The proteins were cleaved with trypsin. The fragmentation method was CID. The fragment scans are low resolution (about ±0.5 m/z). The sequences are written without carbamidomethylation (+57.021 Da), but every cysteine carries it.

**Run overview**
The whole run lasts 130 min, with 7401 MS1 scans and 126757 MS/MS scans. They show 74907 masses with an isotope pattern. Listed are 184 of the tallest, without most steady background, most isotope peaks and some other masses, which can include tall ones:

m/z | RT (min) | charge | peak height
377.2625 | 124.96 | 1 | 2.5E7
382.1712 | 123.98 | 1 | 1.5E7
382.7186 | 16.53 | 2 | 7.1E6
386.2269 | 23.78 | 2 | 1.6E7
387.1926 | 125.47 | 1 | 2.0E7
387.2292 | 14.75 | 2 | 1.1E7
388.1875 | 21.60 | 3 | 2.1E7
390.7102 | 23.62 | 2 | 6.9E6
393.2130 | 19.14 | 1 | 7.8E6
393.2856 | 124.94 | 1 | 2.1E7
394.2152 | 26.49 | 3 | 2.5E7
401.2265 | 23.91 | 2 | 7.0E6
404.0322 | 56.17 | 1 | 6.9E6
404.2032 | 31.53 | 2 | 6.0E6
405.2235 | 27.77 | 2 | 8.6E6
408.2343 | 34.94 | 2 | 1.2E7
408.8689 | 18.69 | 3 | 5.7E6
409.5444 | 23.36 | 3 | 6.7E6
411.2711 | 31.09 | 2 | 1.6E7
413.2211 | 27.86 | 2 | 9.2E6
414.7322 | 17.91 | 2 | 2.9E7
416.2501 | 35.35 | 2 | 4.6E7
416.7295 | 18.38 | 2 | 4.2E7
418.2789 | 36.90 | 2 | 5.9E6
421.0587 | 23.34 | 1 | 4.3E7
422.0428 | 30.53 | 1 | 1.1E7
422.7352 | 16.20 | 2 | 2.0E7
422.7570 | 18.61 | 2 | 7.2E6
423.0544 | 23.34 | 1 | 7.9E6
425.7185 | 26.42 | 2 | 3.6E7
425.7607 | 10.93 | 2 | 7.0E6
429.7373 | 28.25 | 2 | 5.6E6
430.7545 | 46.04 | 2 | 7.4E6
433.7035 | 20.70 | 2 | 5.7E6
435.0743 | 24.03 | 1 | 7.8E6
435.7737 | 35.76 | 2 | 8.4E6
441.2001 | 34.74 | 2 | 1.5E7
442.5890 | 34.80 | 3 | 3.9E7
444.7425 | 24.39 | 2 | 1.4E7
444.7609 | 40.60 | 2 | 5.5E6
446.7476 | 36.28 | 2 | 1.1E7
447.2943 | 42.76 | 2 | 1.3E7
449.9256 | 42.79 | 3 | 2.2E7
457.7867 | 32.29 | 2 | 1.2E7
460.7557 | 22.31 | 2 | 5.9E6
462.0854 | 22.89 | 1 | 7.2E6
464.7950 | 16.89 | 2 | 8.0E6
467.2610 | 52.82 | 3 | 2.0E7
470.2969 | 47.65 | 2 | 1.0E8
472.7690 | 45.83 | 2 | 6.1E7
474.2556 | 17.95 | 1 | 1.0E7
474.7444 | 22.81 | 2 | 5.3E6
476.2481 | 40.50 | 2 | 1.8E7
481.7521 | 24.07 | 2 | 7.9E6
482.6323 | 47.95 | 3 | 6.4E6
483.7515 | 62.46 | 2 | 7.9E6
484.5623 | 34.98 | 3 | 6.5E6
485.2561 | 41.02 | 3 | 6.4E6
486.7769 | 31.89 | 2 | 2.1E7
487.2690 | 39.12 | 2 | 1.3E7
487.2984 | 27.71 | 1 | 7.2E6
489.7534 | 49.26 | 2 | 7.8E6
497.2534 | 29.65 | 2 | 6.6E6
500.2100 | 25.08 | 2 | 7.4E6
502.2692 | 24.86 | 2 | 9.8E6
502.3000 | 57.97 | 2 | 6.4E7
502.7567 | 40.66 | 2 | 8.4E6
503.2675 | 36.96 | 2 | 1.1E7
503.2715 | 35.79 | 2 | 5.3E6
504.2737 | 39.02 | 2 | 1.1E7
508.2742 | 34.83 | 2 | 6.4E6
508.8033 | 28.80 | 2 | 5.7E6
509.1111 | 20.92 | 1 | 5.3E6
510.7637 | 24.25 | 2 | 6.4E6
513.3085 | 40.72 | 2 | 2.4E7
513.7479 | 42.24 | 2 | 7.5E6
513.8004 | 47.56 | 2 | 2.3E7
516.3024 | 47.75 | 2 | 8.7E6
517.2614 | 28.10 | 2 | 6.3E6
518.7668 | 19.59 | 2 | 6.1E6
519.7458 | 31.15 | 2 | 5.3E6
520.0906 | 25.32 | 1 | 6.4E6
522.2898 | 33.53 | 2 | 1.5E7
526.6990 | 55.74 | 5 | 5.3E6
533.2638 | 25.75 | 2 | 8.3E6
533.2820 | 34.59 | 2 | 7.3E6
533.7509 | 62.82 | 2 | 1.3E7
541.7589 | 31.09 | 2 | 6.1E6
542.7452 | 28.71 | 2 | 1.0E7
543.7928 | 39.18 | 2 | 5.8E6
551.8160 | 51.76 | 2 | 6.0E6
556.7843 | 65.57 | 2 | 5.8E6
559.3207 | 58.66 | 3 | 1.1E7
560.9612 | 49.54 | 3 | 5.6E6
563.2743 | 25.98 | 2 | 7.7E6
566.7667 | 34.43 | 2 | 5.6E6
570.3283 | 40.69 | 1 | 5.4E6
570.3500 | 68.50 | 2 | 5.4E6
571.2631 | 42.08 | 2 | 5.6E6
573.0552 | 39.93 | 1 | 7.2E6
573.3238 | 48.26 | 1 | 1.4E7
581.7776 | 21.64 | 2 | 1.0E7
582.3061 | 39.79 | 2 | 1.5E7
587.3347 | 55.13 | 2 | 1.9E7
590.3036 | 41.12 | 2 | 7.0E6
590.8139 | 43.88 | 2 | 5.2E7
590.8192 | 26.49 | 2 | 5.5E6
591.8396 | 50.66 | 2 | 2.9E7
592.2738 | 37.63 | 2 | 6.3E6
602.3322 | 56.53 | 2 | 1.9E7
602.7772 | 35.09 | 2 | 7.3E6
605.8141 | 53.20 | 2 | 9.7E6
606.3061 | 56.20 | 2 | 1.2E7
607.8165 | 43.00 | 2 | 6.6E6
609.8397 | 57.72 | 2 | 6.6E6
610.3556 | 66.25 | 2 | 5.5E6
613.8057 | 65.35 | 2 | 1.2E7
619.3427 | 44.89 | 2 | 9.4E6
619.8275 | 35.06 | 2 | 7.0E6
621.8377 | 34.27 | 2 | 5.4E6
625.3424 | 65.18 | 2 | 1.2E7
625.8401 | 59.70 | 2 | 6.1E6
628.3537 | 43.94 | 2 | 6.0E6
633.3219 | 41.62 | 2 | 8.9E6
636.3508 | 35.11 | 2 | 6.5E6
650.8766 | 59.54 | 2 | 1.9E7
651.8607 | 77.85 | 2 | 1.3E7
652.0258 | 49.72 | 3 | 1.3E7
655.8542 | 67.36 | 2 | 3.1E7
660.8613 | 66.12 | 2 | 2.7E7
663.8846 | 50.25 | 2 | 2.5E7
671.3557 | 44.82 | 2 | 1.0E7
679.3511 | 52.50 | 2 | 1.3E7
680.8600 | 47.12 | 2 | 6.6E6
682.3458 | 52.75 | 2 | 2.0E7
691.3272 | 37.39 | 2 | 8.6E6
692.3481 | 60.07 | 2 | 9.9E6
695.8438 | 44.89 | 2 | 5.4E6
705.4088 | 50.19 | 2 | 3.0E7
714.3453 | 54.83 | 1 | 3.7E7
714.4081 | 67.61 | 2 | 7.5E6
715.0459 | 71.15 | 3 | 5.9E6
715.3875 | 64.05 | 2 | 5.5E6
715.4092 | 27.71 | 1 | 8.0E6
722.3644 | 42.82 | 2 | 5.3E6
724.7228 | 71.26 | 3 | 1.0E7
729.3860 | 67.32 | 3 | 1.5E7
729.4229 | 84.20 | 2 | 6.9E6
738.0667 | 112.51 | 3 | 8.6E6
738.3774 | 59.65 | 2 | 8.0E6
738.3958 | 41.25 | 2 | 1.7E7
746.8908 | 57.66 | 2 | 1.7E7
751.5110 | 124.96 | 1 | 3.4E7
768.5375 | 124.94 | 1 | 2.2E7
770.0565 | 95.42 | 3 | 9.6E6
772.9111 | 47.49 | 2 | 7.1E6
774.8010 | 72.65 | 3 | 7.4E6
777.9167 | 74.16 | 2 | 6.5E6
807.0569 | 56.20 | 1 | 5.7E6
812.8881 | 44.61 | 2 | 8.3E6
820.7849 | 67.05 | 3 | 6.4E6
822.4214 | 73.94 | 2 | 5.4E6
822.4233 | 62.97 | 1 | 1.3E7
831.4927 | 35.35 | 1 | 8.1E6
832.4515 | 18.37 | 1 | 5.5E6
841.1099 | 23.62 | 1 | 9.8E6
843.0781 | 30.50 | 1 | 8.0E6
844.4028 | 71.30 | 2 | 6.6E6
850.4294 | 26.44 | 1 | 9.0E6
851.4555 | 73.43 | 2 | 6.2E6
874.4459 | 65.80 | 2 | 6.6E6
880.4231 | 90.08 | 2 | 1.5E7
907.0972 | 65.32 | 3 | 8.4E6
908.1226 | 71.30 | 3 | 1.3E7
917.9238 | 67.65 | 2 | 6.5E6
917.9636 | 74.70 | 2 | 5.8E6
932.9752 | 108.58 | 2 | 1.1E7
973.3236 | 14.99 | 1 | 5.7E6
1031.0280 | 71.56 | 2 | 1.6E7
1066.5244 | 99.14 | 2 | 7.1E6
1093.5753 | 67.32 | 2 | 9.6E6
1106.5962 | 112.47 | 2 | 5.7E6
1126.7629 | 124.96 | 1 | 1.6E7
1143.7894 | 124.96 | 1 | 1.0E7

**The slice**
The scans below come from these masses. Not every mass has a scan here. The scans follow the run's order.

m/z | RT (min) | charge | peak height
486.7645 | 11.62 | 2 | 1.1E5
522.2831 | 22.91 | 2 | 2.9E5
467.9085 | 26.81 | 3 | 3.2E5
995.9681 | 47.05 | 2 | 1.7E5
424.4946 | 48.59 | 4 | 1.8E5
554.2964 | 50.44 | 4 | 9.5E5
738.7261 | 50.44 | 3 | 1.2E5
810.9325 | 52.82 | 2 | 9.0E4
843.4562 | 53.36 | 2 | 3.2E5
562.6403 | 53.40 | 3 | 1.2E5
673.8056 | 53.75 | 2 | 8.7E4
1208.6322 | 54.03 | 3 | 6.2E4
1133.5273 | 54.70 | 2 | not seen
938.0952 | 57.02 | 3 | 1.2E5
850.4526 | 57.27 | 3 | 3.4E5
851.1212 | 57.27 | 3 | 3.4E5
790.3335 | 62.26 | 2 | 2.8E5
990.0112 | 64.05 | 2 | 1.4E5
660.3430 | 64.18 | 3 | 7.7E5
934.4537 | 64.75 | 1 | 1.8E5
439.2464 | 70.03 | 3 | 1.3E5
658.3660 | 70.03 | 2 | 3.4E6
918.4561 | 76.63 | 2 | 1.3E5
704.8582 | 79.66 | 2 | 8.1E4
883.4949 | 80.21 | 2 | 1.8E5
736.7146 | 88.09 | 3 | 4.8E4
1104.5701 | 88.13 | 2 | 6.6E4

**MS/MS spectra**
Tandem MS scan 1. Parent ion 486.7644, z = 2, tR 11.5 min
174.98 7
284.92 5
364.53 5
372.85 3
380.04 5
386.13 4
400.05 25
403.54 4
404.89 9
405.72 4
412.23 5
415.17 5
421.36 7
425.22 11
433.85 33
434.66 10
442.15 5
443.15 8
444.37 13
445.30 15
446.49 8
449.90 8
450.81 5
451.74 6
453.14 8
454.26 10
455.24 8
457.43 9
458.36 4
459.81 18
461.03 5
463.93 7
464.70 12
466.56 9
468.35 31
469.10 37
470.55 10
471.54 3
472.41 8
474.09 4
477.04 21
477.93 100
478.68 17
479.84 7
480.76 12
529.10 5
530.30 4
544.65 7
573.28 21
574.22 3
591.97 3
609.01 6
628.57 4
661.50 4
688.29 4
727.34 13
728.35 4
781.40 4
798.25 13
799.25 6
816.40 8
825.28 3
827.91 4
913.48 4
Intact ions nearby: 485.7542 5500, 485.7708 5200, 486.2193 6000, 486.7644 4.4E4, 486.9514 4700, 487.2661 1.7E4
Proposed peptide: RQDEVVAR (prob. 99%)
Peaks accounted for:
p-H2O(2+)	477.93
b3	400.05
y5	573.28
b6	727.34
y4	444.37
b7	798.25
y7	816.40
y1	174.98
b4	529.10
b7-NH3	781.40
y6	688.29
b6 iso1	728.35
y5 iso1	574.22

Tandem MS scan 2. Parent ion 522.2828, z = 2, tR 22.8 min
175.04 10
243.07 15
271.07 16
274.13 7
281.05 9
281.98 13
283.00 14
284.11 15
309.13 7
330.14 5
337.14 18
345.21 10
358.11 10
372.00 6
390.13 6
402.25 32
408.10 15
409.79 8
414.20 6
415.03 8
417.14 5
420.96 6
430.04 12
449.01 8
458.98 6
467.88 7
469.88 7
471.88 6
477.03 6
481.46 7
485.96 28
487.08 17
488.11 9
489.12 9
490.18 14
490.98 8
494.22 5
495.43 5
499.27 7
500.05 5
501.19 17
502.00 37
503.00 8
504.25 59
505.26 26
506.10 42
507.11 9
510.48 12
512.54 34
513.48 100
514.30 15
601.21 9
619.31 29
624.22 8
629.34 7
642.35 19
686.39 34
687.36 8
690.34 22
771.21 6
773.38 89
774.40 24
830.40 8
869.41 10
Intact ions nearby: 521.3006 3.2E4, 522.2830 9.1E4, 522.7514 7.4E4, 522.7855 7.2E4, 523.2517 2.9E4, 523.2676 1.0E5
Proposed peptide: GGGVSGQVGAVR (prob. 99%)
Peaks accounted for:
p-H2O(2+)	513.48
y8	773.38
y7	686.39
y4	402.25
y8 iso1	774.40
b8	642.35
y5	501.19
b4	271.07
a4	243.07
b11	869.41
b5	358.11
y1	175.04
y3	345.21
b6	415.03
y7 iso1	687.36
b8-H2O	624.22
y6	629.34
y2	274.13
a5	330.14

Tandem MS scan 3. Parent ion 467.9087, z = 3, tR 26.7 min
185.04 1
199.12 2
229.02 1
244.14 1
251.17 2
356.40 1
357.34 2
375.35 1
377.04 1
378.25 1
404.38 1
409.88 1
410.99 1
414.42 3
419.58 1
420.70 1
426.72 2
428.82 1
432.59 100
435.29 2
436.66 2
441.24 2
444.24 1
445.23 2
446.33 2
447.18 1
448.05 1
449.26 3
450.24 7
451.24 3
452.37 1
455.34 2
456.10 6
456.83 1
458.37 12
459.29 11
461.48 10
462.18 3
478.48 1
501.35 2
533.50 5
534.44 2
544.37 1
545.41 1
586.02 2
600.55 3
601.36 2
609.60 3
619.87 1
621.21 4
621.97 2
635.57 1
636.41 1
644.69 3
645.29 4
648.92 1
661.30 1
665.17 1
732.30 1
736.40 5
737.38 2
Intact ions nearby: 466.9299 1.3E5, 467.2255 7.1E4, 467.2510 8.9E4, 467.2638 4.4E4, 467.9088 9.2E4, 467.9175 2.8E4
Proposed peptide: IAQHGSFQSDLAK (prob. 99%)
Peaks accounted for:
b4	450.24
b4 iso1	451.24
y11(2+)	609.60

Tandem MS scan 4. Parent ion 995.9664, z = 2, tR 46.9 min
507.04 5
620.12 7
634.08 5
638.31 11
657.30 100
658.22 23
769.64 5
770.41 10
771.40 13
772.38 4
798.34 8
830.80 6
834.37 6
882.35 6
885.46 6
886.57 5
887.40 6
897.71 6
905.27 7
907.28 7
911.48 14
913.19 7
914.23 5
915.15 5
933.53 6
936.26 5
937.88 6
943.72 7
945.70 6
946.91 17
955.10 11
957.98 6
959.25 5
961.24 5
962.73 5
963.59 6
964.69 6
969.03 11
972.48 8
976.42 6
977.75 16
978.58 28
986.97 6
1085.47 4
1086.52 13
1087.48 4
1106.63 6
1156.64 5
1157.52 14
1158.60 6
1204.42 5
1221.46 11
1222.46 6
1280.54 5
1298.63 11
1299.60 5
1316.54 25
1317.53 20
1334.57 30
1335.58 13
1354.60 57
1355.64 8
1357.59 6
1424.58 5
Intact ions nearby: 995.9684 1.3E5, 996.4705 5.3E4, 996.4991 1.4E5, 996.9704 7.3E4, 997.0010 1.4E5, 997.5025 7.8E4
Proposed peptide: DSTTASASLANSDLPGPGSSR (prob. 90%)
Peaks accounted for:
y7	657.30
b14	1334.57
b14-H2O	1316.54
y7 iso1	658.22
y12	1157.52
y11	1086.52
b14 iso1	1335.58
b13	1221.46
y8	770.41
y10	972.48
b10	905.27
b9	834.37
y12 iso1	1158.60
y14	1357.59
y9	885.46
p-H2O(2+)	986.97
b13 iso1	1222.46
b10-H2O	887.40
b13-NH3	1204.42
y11 iso1	1087.48

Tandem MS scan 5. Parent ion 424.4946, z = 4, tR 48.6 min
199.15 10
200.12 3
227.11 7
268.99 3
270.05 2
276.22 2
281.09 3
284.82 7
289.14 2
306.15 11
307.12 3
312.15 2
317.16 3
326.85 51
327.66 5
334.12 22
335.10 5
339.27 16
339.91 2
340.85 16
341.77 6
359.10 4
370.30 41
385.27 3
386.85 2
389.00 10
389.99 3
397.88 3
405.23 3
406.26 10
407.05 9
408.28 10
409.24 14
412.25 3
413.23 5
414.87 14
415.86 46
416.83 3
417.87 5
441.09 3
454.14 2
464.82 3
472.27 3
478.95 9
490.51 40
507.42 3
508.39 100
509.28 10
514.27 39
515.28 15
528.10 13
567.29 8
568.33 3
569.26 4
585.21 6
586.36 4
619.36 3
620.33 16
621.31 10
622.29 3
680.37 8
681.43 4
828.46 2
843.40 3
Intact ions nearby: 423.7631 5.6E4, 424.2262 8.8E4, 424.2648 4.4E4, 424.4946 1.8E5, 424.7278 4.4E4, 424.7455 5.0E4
Proposed peptide: LLKDPLYLGLQEHR (prob. 99%)
Peaks accounted for:
y8(2+)	508.39
y6(2+)	370.30
y12(3+)	490.51
y8(3+)	339.27
b6(2+)	340.85
y10(3+)	409.24
y13(3+)	528.10
a2	199.15
b8(2+)	478.95
b6	680.37
b5	567.29
b2	227.11
b6 iso1	681.43
y4	569.26
b5 iso1	568.33
b7	843.40
y3	441.09
y2	312.15

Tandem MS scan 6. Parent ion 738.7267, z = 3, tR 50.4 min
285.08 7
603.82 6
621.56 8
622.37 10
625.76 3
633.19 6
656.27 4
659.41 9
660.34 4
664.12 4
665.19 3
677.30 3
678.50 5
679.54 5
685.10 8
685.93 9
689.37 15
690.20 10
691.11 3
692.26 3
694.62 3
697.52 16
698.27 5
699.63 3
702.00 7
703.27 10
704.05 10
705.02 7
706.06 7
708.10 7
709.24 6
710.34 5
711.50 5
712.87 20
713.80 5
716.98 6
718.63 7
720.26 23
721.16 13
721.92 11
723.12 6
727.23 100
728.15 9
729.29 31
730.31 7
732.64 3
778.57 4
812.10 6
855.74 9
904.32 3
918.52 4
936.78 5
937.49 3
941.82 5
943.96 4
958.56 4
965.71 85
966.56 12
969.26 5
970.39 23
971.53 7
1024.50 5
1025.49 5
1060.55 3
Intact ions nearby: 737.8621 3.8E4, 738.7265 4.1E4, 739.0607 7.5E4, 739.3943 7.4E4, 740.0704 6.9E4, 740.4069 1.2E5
Proposed peptide: FHGYSPAVVTGKPVDLGGSLGR (prob. 99%)
Peaks accounted for:
y20(2+)	965.71
y10	970.39
b6	689.37
y7	659.41
y18(2+)	855.74
y10 iso1	971.53
b2	285.08
y17(2+)	812.10
y14(2+)	678.50
y7 iso1	660.34
b9	958.56
b15(2+)	778.57

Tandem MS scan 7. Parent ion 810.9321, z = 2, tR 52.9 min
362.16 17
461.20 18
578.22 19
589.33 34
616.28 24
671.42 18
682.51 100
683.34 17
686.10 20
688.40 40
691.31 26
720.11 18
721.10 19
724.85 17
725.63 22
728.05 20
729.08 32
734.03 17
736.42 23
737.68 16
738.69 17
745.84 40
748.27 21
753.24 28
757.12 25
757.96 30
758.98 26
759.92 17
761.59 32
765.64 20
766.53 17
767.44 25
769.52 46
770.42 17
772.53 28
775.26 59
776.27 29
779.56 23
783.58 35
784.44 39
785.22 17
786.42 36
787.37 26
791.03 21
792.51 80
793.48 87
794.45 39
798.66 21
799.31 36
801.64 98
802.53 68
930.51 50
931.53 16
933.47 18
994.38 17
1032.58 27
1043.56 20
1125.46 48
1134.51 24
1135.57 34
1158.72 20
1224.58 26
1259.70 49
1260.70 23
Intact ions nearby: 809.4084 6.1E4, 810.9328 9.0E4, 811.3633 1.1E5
Proposed peptide: SYQQALLEVQVSQK (prob. 99%)
Peaks accounted for:
p-H2O(2+)	801.64
y8	930.51
b11	1259.70
y6	688.40
b7-H2O	786.42
y5	589.33
b9	1032.58
b6	691.31
y13(2+)	767.44
b11 iso1	1260.70
y9	1043.56
y12(2+)	686.10
b5	578.22
y6-NH3	671.42
y4	461.20
b8	933.47
y3 or b3-NH3	362.16
y8 iso1	931.53

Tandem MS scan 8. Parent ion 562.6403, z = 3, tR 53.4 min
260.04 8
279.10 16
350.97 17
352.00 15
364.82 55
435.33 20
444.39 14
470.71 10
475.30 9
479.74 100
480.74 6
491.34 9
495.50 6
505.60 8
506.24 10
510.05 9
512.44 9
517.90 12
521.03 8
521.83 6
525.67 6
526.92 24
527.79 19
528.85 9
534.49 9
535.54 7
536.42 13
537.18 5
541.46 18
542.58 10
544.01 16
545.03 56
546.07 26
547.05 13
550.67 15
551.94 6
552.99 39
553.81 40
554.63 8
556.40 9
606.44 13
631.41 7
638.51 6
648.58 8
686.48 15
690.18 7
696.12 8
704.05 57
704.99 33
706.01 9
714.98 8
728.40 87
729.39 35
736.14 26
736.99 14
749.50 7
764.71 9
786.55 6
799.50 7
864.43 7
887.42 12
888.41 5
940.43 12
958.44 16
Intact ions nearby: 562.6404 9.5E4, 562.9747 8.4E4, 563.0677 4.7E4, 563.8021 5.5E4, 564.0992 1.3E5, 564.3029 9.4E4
Proposed peptide: ASVGSDIVSAAPGVSLQK (prob. 99%)
Peaks accounted for:
b11(2+) or y10(2+)	479.74
y7	728.40
y7(2+)	364.82
b11	958.44
y14(2+)	686.48
b10(2+)	444.39
b14(2+)	606.44
b11-H2O or y10-NH3	940.43
b10	887.42
y16(2+)	764.71
y4	475.30
y15(2+)	714.98
y8	799.50
y6	631.41
b10 iso1	888.41

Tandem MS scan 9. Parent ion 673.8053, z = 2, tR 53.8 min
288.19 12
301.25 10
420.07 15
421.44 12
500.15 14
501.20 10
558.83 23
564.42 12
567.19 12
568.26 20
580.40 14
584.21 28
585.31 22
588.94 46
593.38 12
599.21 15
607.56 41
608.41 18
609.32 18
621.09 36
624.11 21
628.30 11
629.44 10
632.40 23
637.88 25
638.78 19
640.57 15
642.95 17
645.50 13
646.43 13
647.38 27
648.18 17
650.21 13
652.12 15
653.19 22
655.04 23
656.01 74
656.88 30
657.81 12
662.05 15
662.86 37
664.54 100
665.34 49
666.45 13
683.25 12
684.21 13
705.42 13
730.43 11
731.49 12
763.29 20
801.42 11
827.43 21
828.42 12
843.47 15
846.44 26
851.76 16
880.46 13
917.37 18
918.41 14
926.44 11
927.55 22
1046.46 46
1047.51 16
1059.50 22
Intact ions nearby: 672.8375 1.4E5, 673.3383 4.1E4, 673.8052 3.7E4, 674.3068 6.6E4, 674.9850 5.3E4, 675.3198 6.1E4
Proposed peptide: NSVEAYVYDMR (prob. 99%)
Peaks accounted for:
y8	1046.46
y4	584.21
y6	846.44
b7	763.29
y7	917.37
y8 iso1	1047.51
y2-H2O	288.19
y4-NH3	567.19
y5	683.25
b8	926.44
b3	301.25

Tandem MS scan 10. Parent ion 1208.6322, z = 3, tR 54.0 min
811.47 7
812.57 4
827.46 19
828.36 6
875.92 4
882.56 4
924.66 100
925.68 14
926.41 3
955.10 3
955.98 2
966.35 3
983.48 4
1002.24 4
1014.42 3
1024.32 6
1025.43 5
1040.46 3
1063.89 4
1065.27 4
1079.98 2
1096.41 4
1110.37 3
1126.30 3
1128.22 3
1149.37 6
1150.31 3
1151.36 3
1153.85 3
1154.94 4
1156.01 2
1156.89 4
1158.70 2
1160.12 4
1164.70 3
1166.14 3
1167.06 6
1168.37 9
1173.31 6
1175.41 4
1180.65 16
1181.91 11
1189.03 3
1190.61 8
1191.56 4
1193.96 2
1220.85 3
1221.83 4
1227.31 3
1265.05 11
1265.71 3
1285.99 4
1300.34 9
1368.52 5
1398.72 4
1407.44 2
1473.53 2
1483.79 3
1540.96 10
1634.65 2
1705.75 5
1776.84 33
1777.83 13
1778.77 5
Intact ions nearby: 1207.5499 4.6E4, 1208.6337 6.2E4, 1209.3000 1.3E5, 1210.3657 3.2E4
Proposed peptide: ALSSGQPQQQAPAPSDAAAPPPPPAAPVAAAPAPVAAGTK (prob. 90%)
Peaks accounted for:
y21(2+)	924.66
b19	1776.84
y19(2+)	827.46
y27(2+)	1180.65
b19 iso1	1777.83
y29(2+)	1265.05
y34(2+)	1540.96
y30(2+)	1300.34
y9	811.47
b25(2+)	1167.06
b18	1705.75
y9 iso1	812.57
y10	882.56
b11	1096.41
y20(2+)	875.92
b17	1634.65

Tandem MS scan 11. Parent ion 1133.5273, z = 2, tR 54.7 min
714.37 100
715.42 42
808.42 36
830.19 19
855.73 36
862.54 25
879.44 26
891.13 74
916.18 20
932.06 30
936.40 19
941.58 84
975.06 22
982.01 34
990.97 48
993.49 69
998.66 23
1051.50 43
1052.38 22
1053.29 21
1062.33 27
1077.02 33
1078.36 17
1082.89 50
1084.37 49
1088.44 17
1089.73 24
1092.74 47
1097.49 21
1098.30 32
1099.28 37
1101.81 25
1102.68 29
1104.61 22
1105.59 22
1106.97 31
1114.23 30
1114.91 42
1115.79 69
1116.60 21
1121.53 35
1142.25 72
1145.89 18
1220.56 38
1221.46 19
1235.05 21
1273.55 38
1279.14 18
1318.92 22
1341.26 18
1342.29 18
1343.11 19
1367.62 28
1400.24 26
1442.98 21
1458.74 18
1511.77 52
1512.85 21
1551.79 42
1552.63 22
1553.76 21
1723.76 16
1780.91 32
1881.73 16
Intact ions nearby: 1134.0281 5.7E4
Proposed peptide: AVDVTGPDGSFVQGGAGGGGGGFGSR (prob. 99%)
Peaks accounted for:
y22(2+)	941.58
y21(2+)	891.13
y13	993.49
y18	1511.77
y23(2+)	990.97
b13	1273.55
y15	1220.56
y10	808.42
y14	1121.53
y21	1780.91
y25(2+)	1098.30
y16	1367.62
y11	879.44
y20(2+)	862.54
y14-NH3	1104.61
y18 iso1	1512.85
y12	936.40
y15 iso1	1221.46
b16	1458.74
y20	1723.76

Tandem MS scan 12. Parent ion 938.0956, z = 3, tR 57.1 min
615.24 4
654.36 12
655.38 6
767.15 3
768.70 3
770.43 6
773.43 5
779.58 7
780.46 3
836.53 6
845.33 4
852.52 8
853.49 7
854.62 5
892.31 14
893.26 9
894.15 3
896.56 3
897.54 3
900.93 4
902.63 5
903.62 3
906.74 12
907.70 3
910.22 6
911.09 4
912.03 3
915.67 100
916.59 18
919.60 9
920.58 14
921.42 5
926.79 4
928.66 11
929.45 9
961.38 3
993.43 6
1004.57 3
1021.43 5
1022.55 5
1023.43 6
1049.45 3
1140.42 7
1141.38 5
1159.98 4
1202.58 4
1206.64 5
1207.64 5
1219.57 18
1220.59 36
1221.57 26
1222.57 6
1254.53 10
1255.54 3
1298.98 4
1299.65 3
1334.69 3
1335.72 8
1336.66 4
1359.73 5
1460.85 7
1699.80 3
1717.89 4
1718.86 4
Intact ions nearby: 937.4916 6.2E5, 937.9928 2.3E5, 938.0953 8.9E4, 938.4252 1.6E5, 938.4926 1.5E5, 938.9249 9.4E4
Proposed peptide: TLGTGQAHSNDFSQINFSDEDATLDK at M+1 (prob. 90%)
Peaks accounted for:
y11	1254.53
y10	1140.42
b15(2+)	779.58
y9	993.43
b17(2+)	910.22
y18(2+)	1023.43
y7-H2O	773.43
y10 iso1	1141.38
y24(2+)	1298.98
y11 iso1	1255.54

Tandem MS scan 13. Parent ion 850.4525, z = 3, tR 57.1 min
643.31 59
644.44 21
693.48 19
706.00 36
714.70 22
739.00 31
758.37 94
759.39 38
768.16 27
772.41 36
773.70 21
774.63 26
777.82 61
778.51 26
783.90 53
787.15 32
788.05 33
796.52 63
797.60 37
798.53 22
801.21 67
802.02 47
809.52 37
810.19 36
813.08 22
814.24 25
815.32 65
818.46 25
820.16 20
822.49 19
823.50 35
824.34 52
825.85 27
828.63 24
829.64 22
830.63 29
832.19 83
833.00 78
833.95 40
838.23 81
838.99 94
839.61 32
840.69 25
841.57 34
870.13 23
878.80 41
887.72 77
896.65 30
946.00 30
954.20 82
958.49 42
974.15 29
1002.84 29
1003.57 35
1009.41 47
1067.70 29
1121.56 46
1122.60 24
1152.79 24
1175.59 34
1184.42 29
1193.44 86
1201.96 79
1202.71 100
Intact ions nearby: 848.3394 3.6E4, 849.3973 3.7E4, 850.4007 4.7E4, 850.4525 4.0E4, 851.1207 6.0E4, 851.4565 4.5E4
Proposed peptide: KLSTNENTLTVGGLYTVDPQTAVK (prob. 90%)
Peaks accounted for:
y7	758.37
b18(2+)	954.20
b15(2+)	796.52
y6	643.31
y10	1121.56
y9	958.49
y7 iso1	759.39
y19(2+)	1003.57
b17(2+)	896.65
b22(2+)	1152.79
y10 iso1	1122.60
y6 iso1	644.44

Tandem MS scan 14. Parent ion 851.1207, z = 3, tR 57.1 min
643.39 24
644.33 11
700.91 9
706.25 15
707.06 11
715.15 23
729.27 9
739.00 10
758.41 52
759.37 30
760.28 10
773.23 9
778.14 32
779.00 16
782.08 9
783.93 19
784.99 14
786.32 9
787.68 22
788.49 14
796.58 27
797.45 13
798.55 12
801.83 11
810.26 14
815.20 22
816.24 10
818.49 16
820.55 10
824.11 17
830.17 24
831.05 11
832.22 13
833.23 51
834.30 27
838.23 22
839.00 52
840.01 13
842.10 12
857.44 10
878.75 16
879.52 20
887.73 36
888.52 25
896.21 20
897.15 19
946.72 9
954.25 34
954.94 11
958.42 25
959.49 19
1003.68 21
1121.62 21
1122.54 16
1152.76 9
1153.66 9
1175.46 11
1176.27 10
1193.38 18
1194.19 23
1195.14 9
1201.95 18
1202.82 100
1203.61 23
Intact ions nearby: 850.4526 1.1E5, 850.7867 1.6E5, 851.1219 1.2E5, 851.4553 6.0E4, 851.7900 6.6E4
Proposed peptide: KLSTNENTLTVGGLYTVDPQTAVK at M+2 (prob. 90%)
Peaks accounted for:
y7	758.41
b17-H2O(2+)	887.73
b18(2+)	954.25
y7 iso1	759.37
b15(2+)	796.58
y6	643.39
b14(2+)	715.15
y10	1121.62
y19(2+)	1003.68
y10 iso1	1122.54
y6 iso1	644.33
y8	857.44
b22(2+)	1152.76

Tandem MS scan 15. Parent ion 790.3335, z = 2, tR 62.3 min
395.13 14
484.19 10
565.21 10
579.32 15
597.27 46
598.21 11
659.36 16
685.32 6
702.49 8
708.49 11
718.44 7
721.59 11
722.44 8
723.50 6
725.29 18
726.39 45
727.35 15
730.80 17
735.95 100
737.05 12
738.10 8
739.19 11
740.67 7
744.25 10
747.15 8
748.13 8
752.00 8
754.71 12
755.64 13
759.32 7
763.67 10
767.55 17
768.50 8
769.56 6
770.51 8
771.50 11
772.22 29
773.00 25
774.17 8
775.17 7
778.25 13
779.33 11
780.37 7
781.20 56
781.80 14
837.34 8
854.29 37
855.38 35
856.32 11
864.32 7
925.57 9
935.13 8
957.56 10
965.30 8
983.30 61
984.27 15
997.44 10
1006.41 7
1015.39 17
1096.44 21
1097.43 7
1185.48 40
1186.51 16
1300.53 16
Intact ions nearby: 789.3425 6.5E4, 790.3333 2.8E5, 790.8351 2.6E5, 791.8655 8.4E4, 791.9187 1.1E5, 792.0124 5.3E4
Proposed peptide: TDGPLLEECGLDCT (prob. 99%)
Peaks accounted for:
y8	983.30
p-H2O(2+)	781.20
b6	597.27
b7	726.39
b11	1185.48
y7	854.29
y9	1096.44
y6	725.29
b9	1015.39
b12	1300.53
b11 iso1	1186.51
y8 iso1	984.27
b7 iso1	727.35
b6-H2O	579.32
y3	395.13
b6 iso1	598.21
b9-H2O	997.44
y5	565.21
b5	484.19
b8-H2O	837.34
y8-H2O	965.30
y9 iso1	1097.43

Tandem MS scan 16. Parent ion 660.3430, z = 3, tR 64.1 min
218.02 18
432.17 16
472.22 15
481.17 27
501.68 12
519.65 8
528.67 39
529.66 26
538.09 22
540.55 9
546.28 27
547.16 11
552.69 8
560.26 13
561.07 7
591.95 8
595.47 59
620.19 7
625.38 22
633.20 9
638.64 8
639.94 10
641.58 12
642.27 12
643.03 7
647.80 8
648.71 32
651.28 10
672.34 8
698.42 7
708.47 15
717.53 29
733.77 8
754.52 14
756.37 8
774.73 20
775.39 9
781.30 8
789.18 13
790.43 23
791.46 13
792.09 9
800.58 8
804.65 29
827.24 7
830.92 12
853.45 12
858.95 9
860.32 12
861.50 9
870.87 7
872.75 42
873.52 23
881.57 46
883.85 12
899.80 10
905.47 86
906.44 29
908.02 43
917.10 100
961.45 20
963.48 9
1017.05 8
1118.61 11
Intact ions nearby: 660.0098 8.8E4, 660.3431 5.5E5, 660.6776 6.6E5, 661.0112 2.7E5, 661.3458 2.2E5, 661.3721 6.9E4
Proposed peptide: YGVKPDAETLDMLNTIAK (prob. 99%)
Peaks accounted for:
b17(2+)	917.10
y8	905.47
b11(2+)	595.47
b16(2+)	881.57
b17-H2O(2+) or y17(2+)	908.02
b10-H2O(2+)	528.67
b13(2+)	717.53
y8 iso1	906.44
b9(2+)	481.17
y5	546.28
y7	790.43
b10(2+)	538.09
b9	961.45
y2	218.02
y4	432.17
b13-H2O(2+)	708.47
b9-H2O(2+)	472.22
y7 iso1	791.46
y10(2+)	560.26
b8	860.32
y15(2+)	830.92
b6-H2O or y6-NH3	642.27
y5 iso1	547.16
b8 iso1	861.50
y16-H2O(2+)	870.87

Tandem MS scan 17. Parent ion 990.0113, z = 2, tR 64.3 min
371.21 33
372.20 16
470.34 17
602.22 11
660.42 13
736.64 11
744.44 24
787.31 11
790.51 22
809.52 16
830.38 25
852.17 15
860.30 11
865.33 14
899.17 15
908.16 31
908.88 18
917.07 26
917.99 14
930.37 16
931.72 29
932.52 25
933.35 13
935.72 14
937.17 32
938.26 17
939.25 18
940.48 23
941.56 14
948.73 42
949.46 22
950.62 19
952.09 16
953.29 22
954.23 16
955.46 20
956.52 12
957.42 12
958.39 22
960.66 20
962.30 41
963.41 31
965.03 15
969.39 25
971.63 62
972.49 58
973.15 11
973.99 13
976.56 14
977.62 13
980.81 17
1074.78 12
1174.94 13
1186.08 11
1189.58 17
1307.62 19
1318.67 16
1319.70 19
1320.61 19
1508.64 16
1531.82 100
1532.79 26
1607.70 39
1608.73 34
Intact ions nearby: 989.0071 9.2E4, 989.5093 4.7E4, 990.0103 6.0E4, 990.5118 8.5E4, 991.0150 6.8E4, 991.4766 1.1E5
Same neutral mass as scan 16, in a different charge state and at about the same time. Shared peaks include scan 16's b8, b17(2+) and y7.
Proposed peptide: YGVKPDAETLDMLNTIAK (prob. 98%)
Peaks accounted for:
y14	1531.82
y14 iso1	1532.79
b17(2+)	917.07
y15(2+)	830.38
y7	790.51
b12	1320.61
y12	1319.70
p-H2O(2+)	980.81
b11	1189.58
b6	660.42
b8	860.30

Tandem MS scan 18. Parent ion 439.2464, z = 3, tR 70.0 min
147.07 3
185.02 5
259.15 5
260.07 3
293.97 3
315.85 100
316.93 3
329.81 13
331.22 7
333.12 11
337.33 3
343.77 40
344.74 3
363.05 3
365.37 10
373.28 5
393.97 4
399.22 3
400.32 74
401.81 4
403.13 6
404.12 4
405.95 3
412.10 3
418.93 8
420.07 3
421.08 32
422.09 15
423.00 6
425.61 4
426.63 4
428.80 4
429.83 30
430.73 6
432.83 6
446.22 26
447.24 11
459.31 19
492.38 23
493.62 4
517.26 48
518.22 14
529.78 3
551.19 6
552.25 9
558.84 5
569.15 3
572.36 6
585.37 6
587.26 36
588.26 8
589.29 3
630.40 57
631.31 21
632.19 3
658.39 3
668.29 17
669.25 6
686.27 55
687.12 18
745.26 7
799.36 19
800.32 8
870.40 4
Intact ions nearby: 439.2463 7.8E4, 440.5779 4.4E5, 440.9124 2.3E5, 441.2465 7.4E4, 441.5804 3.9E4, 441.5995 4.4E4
Proposed peptide: ITADEGVLALWK (prob. 99%)
Peaks accounted for:
y5(2+)	315.85
b8(2+)	400.32
y5	630.40
b7	686.27
y4	517.26
b7(2+)	343.77
b6	587.26
y3	446.22
b10(2+)	492.38
y5 iso1	631.31
b8	799.36
b7 iso1	687.12
b7-H2O	668.29
y4 iso1	518.22
y2	333.12
y6(2+)	365.37
b6 iso1	588.26
b8 iso1	800.32
b7-H2O iso1	669.25
b11(2+)	585.37
y4(2+)	259.15
b9	870.40
y1	147.07

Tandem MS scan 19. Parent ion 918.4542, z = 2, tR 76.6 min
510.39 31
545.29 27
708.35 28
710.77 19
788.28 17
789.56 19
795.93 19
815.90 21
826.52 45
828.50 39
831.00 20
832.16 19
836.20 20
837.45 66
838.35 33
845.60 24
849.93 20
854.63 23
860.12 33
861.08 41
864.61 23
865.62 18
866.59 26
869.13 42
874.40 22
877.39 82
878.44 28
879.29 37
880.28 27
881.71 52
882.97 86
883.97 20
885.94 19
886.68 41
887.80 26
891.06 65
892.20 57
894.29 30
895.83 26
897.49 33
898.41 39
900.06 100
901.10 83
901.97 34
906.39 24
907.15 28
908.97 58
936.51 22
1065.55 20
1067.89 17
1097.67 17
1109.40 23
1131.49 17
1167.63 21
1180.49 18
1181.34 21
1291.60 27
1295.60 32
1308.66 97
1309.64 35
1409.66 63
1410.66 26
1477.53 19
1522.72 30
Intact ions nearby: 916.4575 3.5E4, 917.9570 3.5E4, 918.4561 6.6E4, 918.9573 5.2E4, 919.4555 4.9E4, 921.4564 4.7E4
Proposed peptide: ALEINDDEVEYWIVK (prob. 99%)
Peaks accounted for:
y14(2+)	882.97
y6	837.45
y11	1409.66
y13(2+)	826.52
y6 iso1	838.35
y10	1295.60
y12	1522.72
y5	708.35
y4	545.29
b11	1291.60
y11 iso1	1410.66
y7	936.51
y8	1065.55
b12	1477.53
y9	1180.49

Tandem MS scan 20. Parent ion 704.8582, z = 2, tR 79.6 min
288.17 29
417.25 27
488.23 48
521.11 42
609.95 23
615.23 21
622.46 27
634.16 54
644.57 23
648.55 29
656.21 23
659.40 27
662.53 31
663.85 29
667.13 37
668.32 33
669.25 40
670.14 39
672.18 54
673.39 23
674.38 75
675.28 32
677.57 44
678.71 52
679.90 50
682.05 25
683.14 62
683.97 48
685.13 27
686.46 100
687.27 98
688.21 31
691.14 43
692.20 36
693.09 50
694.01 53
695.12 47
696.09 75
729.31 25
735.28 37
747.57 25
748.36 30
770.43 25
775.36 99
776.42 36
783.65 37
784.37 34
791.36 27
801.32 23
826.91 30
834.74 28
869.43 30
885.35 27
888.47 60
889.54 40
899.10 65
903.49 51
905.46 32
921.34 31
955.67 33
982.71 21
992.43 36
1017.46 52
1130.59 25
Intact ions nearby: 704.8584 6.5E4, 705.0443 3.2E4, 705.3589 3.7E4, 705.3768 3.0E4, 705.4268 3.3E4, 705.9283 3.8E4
Proposed peptide: DYLEITWAELR (prob. 99%)
Peaks accounted for:
y6	775.36
p-H2O(2+)	696.09
y5	674.38
y7	888.47
b5	634.16
y8	1017.46
y4	488.23
b4	521.11
y7 iso1	889.54
b6	735.28
y6 iso1	776.42
b8	992.43
y5 iso1	675.28
b7	921.34
y2	288.17
y3	417.25
y9	1130.59
y5-H2O	656.21

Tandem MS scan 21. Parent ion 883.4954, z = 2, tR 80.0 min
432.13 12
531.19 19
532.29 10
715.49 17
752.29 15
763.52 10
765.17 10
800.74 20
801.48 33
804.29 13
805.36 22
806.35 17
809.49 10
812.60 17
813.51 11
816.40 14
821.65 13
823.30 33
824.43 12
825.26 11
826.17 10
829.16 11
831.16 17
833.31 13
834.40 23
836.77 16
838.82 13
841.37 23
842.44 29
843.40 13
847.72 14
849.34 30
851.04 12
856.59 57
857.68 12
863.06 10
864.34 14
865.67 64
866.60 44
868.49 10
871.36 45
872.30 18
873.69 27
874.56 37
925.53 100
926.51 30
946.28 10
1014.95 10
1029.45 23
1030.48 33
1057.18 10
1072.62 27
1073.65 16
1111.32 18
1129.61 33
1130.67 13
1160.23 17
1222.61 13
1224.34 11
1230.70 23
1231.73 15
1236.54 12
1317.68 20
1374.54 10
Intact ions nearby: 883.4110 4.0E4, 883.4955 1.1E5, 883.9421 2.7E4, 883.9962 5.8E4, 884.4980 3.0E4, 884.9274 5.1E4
Proposed peptide: LATYSTGFPLAIVSLGR (prob. 99%)
Peaks accounted for:
y9	925.53
p-H2O(2+)	874.56
y11	1129.61
b8-H2O	823.30
y9 iso1	926.51
y10	1072.62
b8	841.37
y12	1230.70
y13	1317.68
y5	531.19
y7	715.49
y10 iso1	1073.65
y12 iso1	1231.73
y11 iso1	1130.67
y4	432.13
b8-H2O iso1	824.43

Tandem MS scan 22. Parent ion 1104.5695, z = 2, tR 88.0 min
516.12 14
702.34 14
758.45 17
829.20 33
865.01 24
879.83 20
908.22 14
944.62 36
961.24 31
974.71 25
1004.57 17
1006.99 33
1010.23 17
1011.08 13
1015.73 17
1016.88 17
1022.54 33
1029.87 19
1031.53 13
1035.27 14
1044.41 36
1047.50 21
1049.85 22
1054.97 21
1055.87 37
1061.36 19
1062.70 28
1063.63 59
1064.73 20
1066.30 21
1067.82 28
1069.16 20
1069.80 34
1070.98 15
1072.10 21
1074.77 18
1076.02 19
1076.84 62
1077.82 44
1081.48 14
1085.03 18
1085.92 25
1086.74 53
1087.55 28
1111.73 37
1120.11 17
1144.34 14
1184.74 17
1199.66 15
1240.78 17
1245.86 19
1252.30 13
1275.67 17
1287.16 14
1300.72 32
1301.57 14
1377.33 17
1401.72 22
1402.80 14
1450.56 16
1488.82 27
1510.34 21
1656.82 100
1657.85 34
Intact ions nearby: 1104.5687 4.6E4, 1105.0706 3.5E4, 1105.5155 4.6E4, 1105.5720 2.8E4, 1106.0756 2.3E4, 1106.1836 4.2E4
Proposed peptide: STVYTPASTGVEAWIWQLAK (prob. 99%)
Peaks accounted for:
y15	1656.82
y7	944.62
y15 iso1	1657.85
y15(2+)	829.20
y11	1300.72
y17(2+)	961.24
y13	1488.82
y12	1401.72
y19(2+)	1061.36
y6	758.45
y8	1015.73
b14	1450.56
y12 iso1	1402.80
b7-H2O	702.34
y11 iso1	1301.57

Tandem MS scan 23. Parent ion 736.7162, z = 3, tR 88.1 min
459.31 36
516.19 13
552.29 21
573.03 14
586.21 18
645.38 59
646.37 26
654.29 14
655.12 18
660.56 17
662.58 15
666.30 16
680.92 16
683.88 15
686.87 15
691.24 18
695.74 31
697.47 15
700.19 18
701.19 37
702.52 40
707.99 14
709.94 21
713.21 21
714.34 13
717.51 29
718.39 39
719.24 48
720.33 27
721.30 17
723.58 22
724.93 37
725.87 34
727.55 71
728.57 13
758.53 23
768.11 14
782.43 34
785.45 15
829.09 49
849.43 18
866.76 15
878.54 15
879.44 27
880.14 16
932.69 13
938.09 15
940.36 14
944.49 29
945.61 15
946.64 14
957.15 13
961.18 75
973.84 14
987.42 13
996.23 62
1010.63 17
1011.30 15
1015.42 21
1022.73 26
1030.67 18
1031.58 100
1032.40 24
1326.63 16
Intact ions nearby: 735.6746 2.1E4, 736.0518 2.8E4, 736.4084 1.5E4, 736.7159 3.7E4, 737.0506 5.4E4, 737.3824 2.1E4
The same neutral mass as scan 22, in a different charge state and at about the same time. Recurring here: that scan's y6, y7, y8, y15(2+) and y17(2+).
Proposed peptide: STVYTPASTGVEAWIWQLAK (prob. 99%)
Peaks accounted for:
b19(2+)	1031.58
y17(2+)	961.18
b18(2+)	996.23
y5	645.38
y15(2+)	829.09
y12(2+)	701.19
y4	459.31
b15(2+)	782.43
y7	944.49
y16(2+)	879.44
y5 iso1	646.37
b19-H2O(2+)	1022.73
y6	758.53
y8	1015.42
b5	552.29
y18(2+)	1010.63
y7 iso1	945.61
y9(2+)	573.03

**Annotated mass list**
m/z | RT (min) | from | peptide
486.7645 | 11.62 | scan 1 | RQDEVVAR
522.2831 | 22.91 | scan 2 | GGGVSGQVGAVR
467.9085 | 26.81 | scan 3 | IAQHGSFQSDLAK
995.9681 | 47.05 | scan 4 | DSTTASASLANSDLPGPGSSR
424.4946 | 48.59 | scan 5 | LLKDPLYLGLQEHR
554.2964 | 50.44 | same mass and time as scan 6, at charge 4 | FHGYSPAVVTGKPVDLGGSLGR
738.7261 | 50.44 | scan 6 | FHGYSPAVVTGKPVDLGGSLGR
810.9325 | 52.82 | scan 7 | SYQQALLEVQVSQK
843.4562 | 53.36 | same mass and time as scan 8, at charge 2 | ASVGSDIVSAAPGVSLQK
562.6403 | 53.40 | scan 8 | ASVGSDIVSAAPGVSLQK
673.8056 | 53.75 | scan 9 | NSVEAYVYDMR
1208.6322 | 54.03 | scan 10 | ALSSGQPQQQAPAPSDAAAPPPPPAAPVAAAPAPVAAGTK
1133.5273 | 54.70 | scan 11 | AVDVTGPDGSFVQGGAGGGGGGFGSR
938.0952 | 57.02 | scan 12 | TLGTGQAHSNDFSQINFSDEDATLDK at M+1
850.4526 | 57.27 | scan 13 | KLSTNENTLTVGGLYTVDPQTAVK
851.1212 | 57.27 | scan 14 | KLSTNENTLTVGGLYTVDPQTAVK at M+2
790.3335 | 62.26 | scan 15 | TDGPLLEECGLDCT
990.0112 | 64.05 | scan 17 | YGVKPDAETLDMLNTIAK
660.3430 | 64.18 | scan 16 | YGVKPDAETLDMLNTIAK
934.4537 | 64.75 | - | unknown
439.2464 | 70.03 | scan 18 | ITADEGVLALWK
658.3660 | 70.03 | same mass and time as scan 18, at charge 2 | ITADEGVLALWK
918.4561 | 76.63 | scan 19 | ALEINDDEVEYWIVK
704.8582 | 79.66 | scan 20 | DYLEITWAELR
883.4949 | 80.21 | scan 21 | LATYSTGFPLAIVSLGR
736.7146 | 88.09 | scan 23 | STVYTPASTGVEAWIWQLAK
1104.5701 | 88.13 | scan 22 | STVYTPASTGVEAWIWQLAK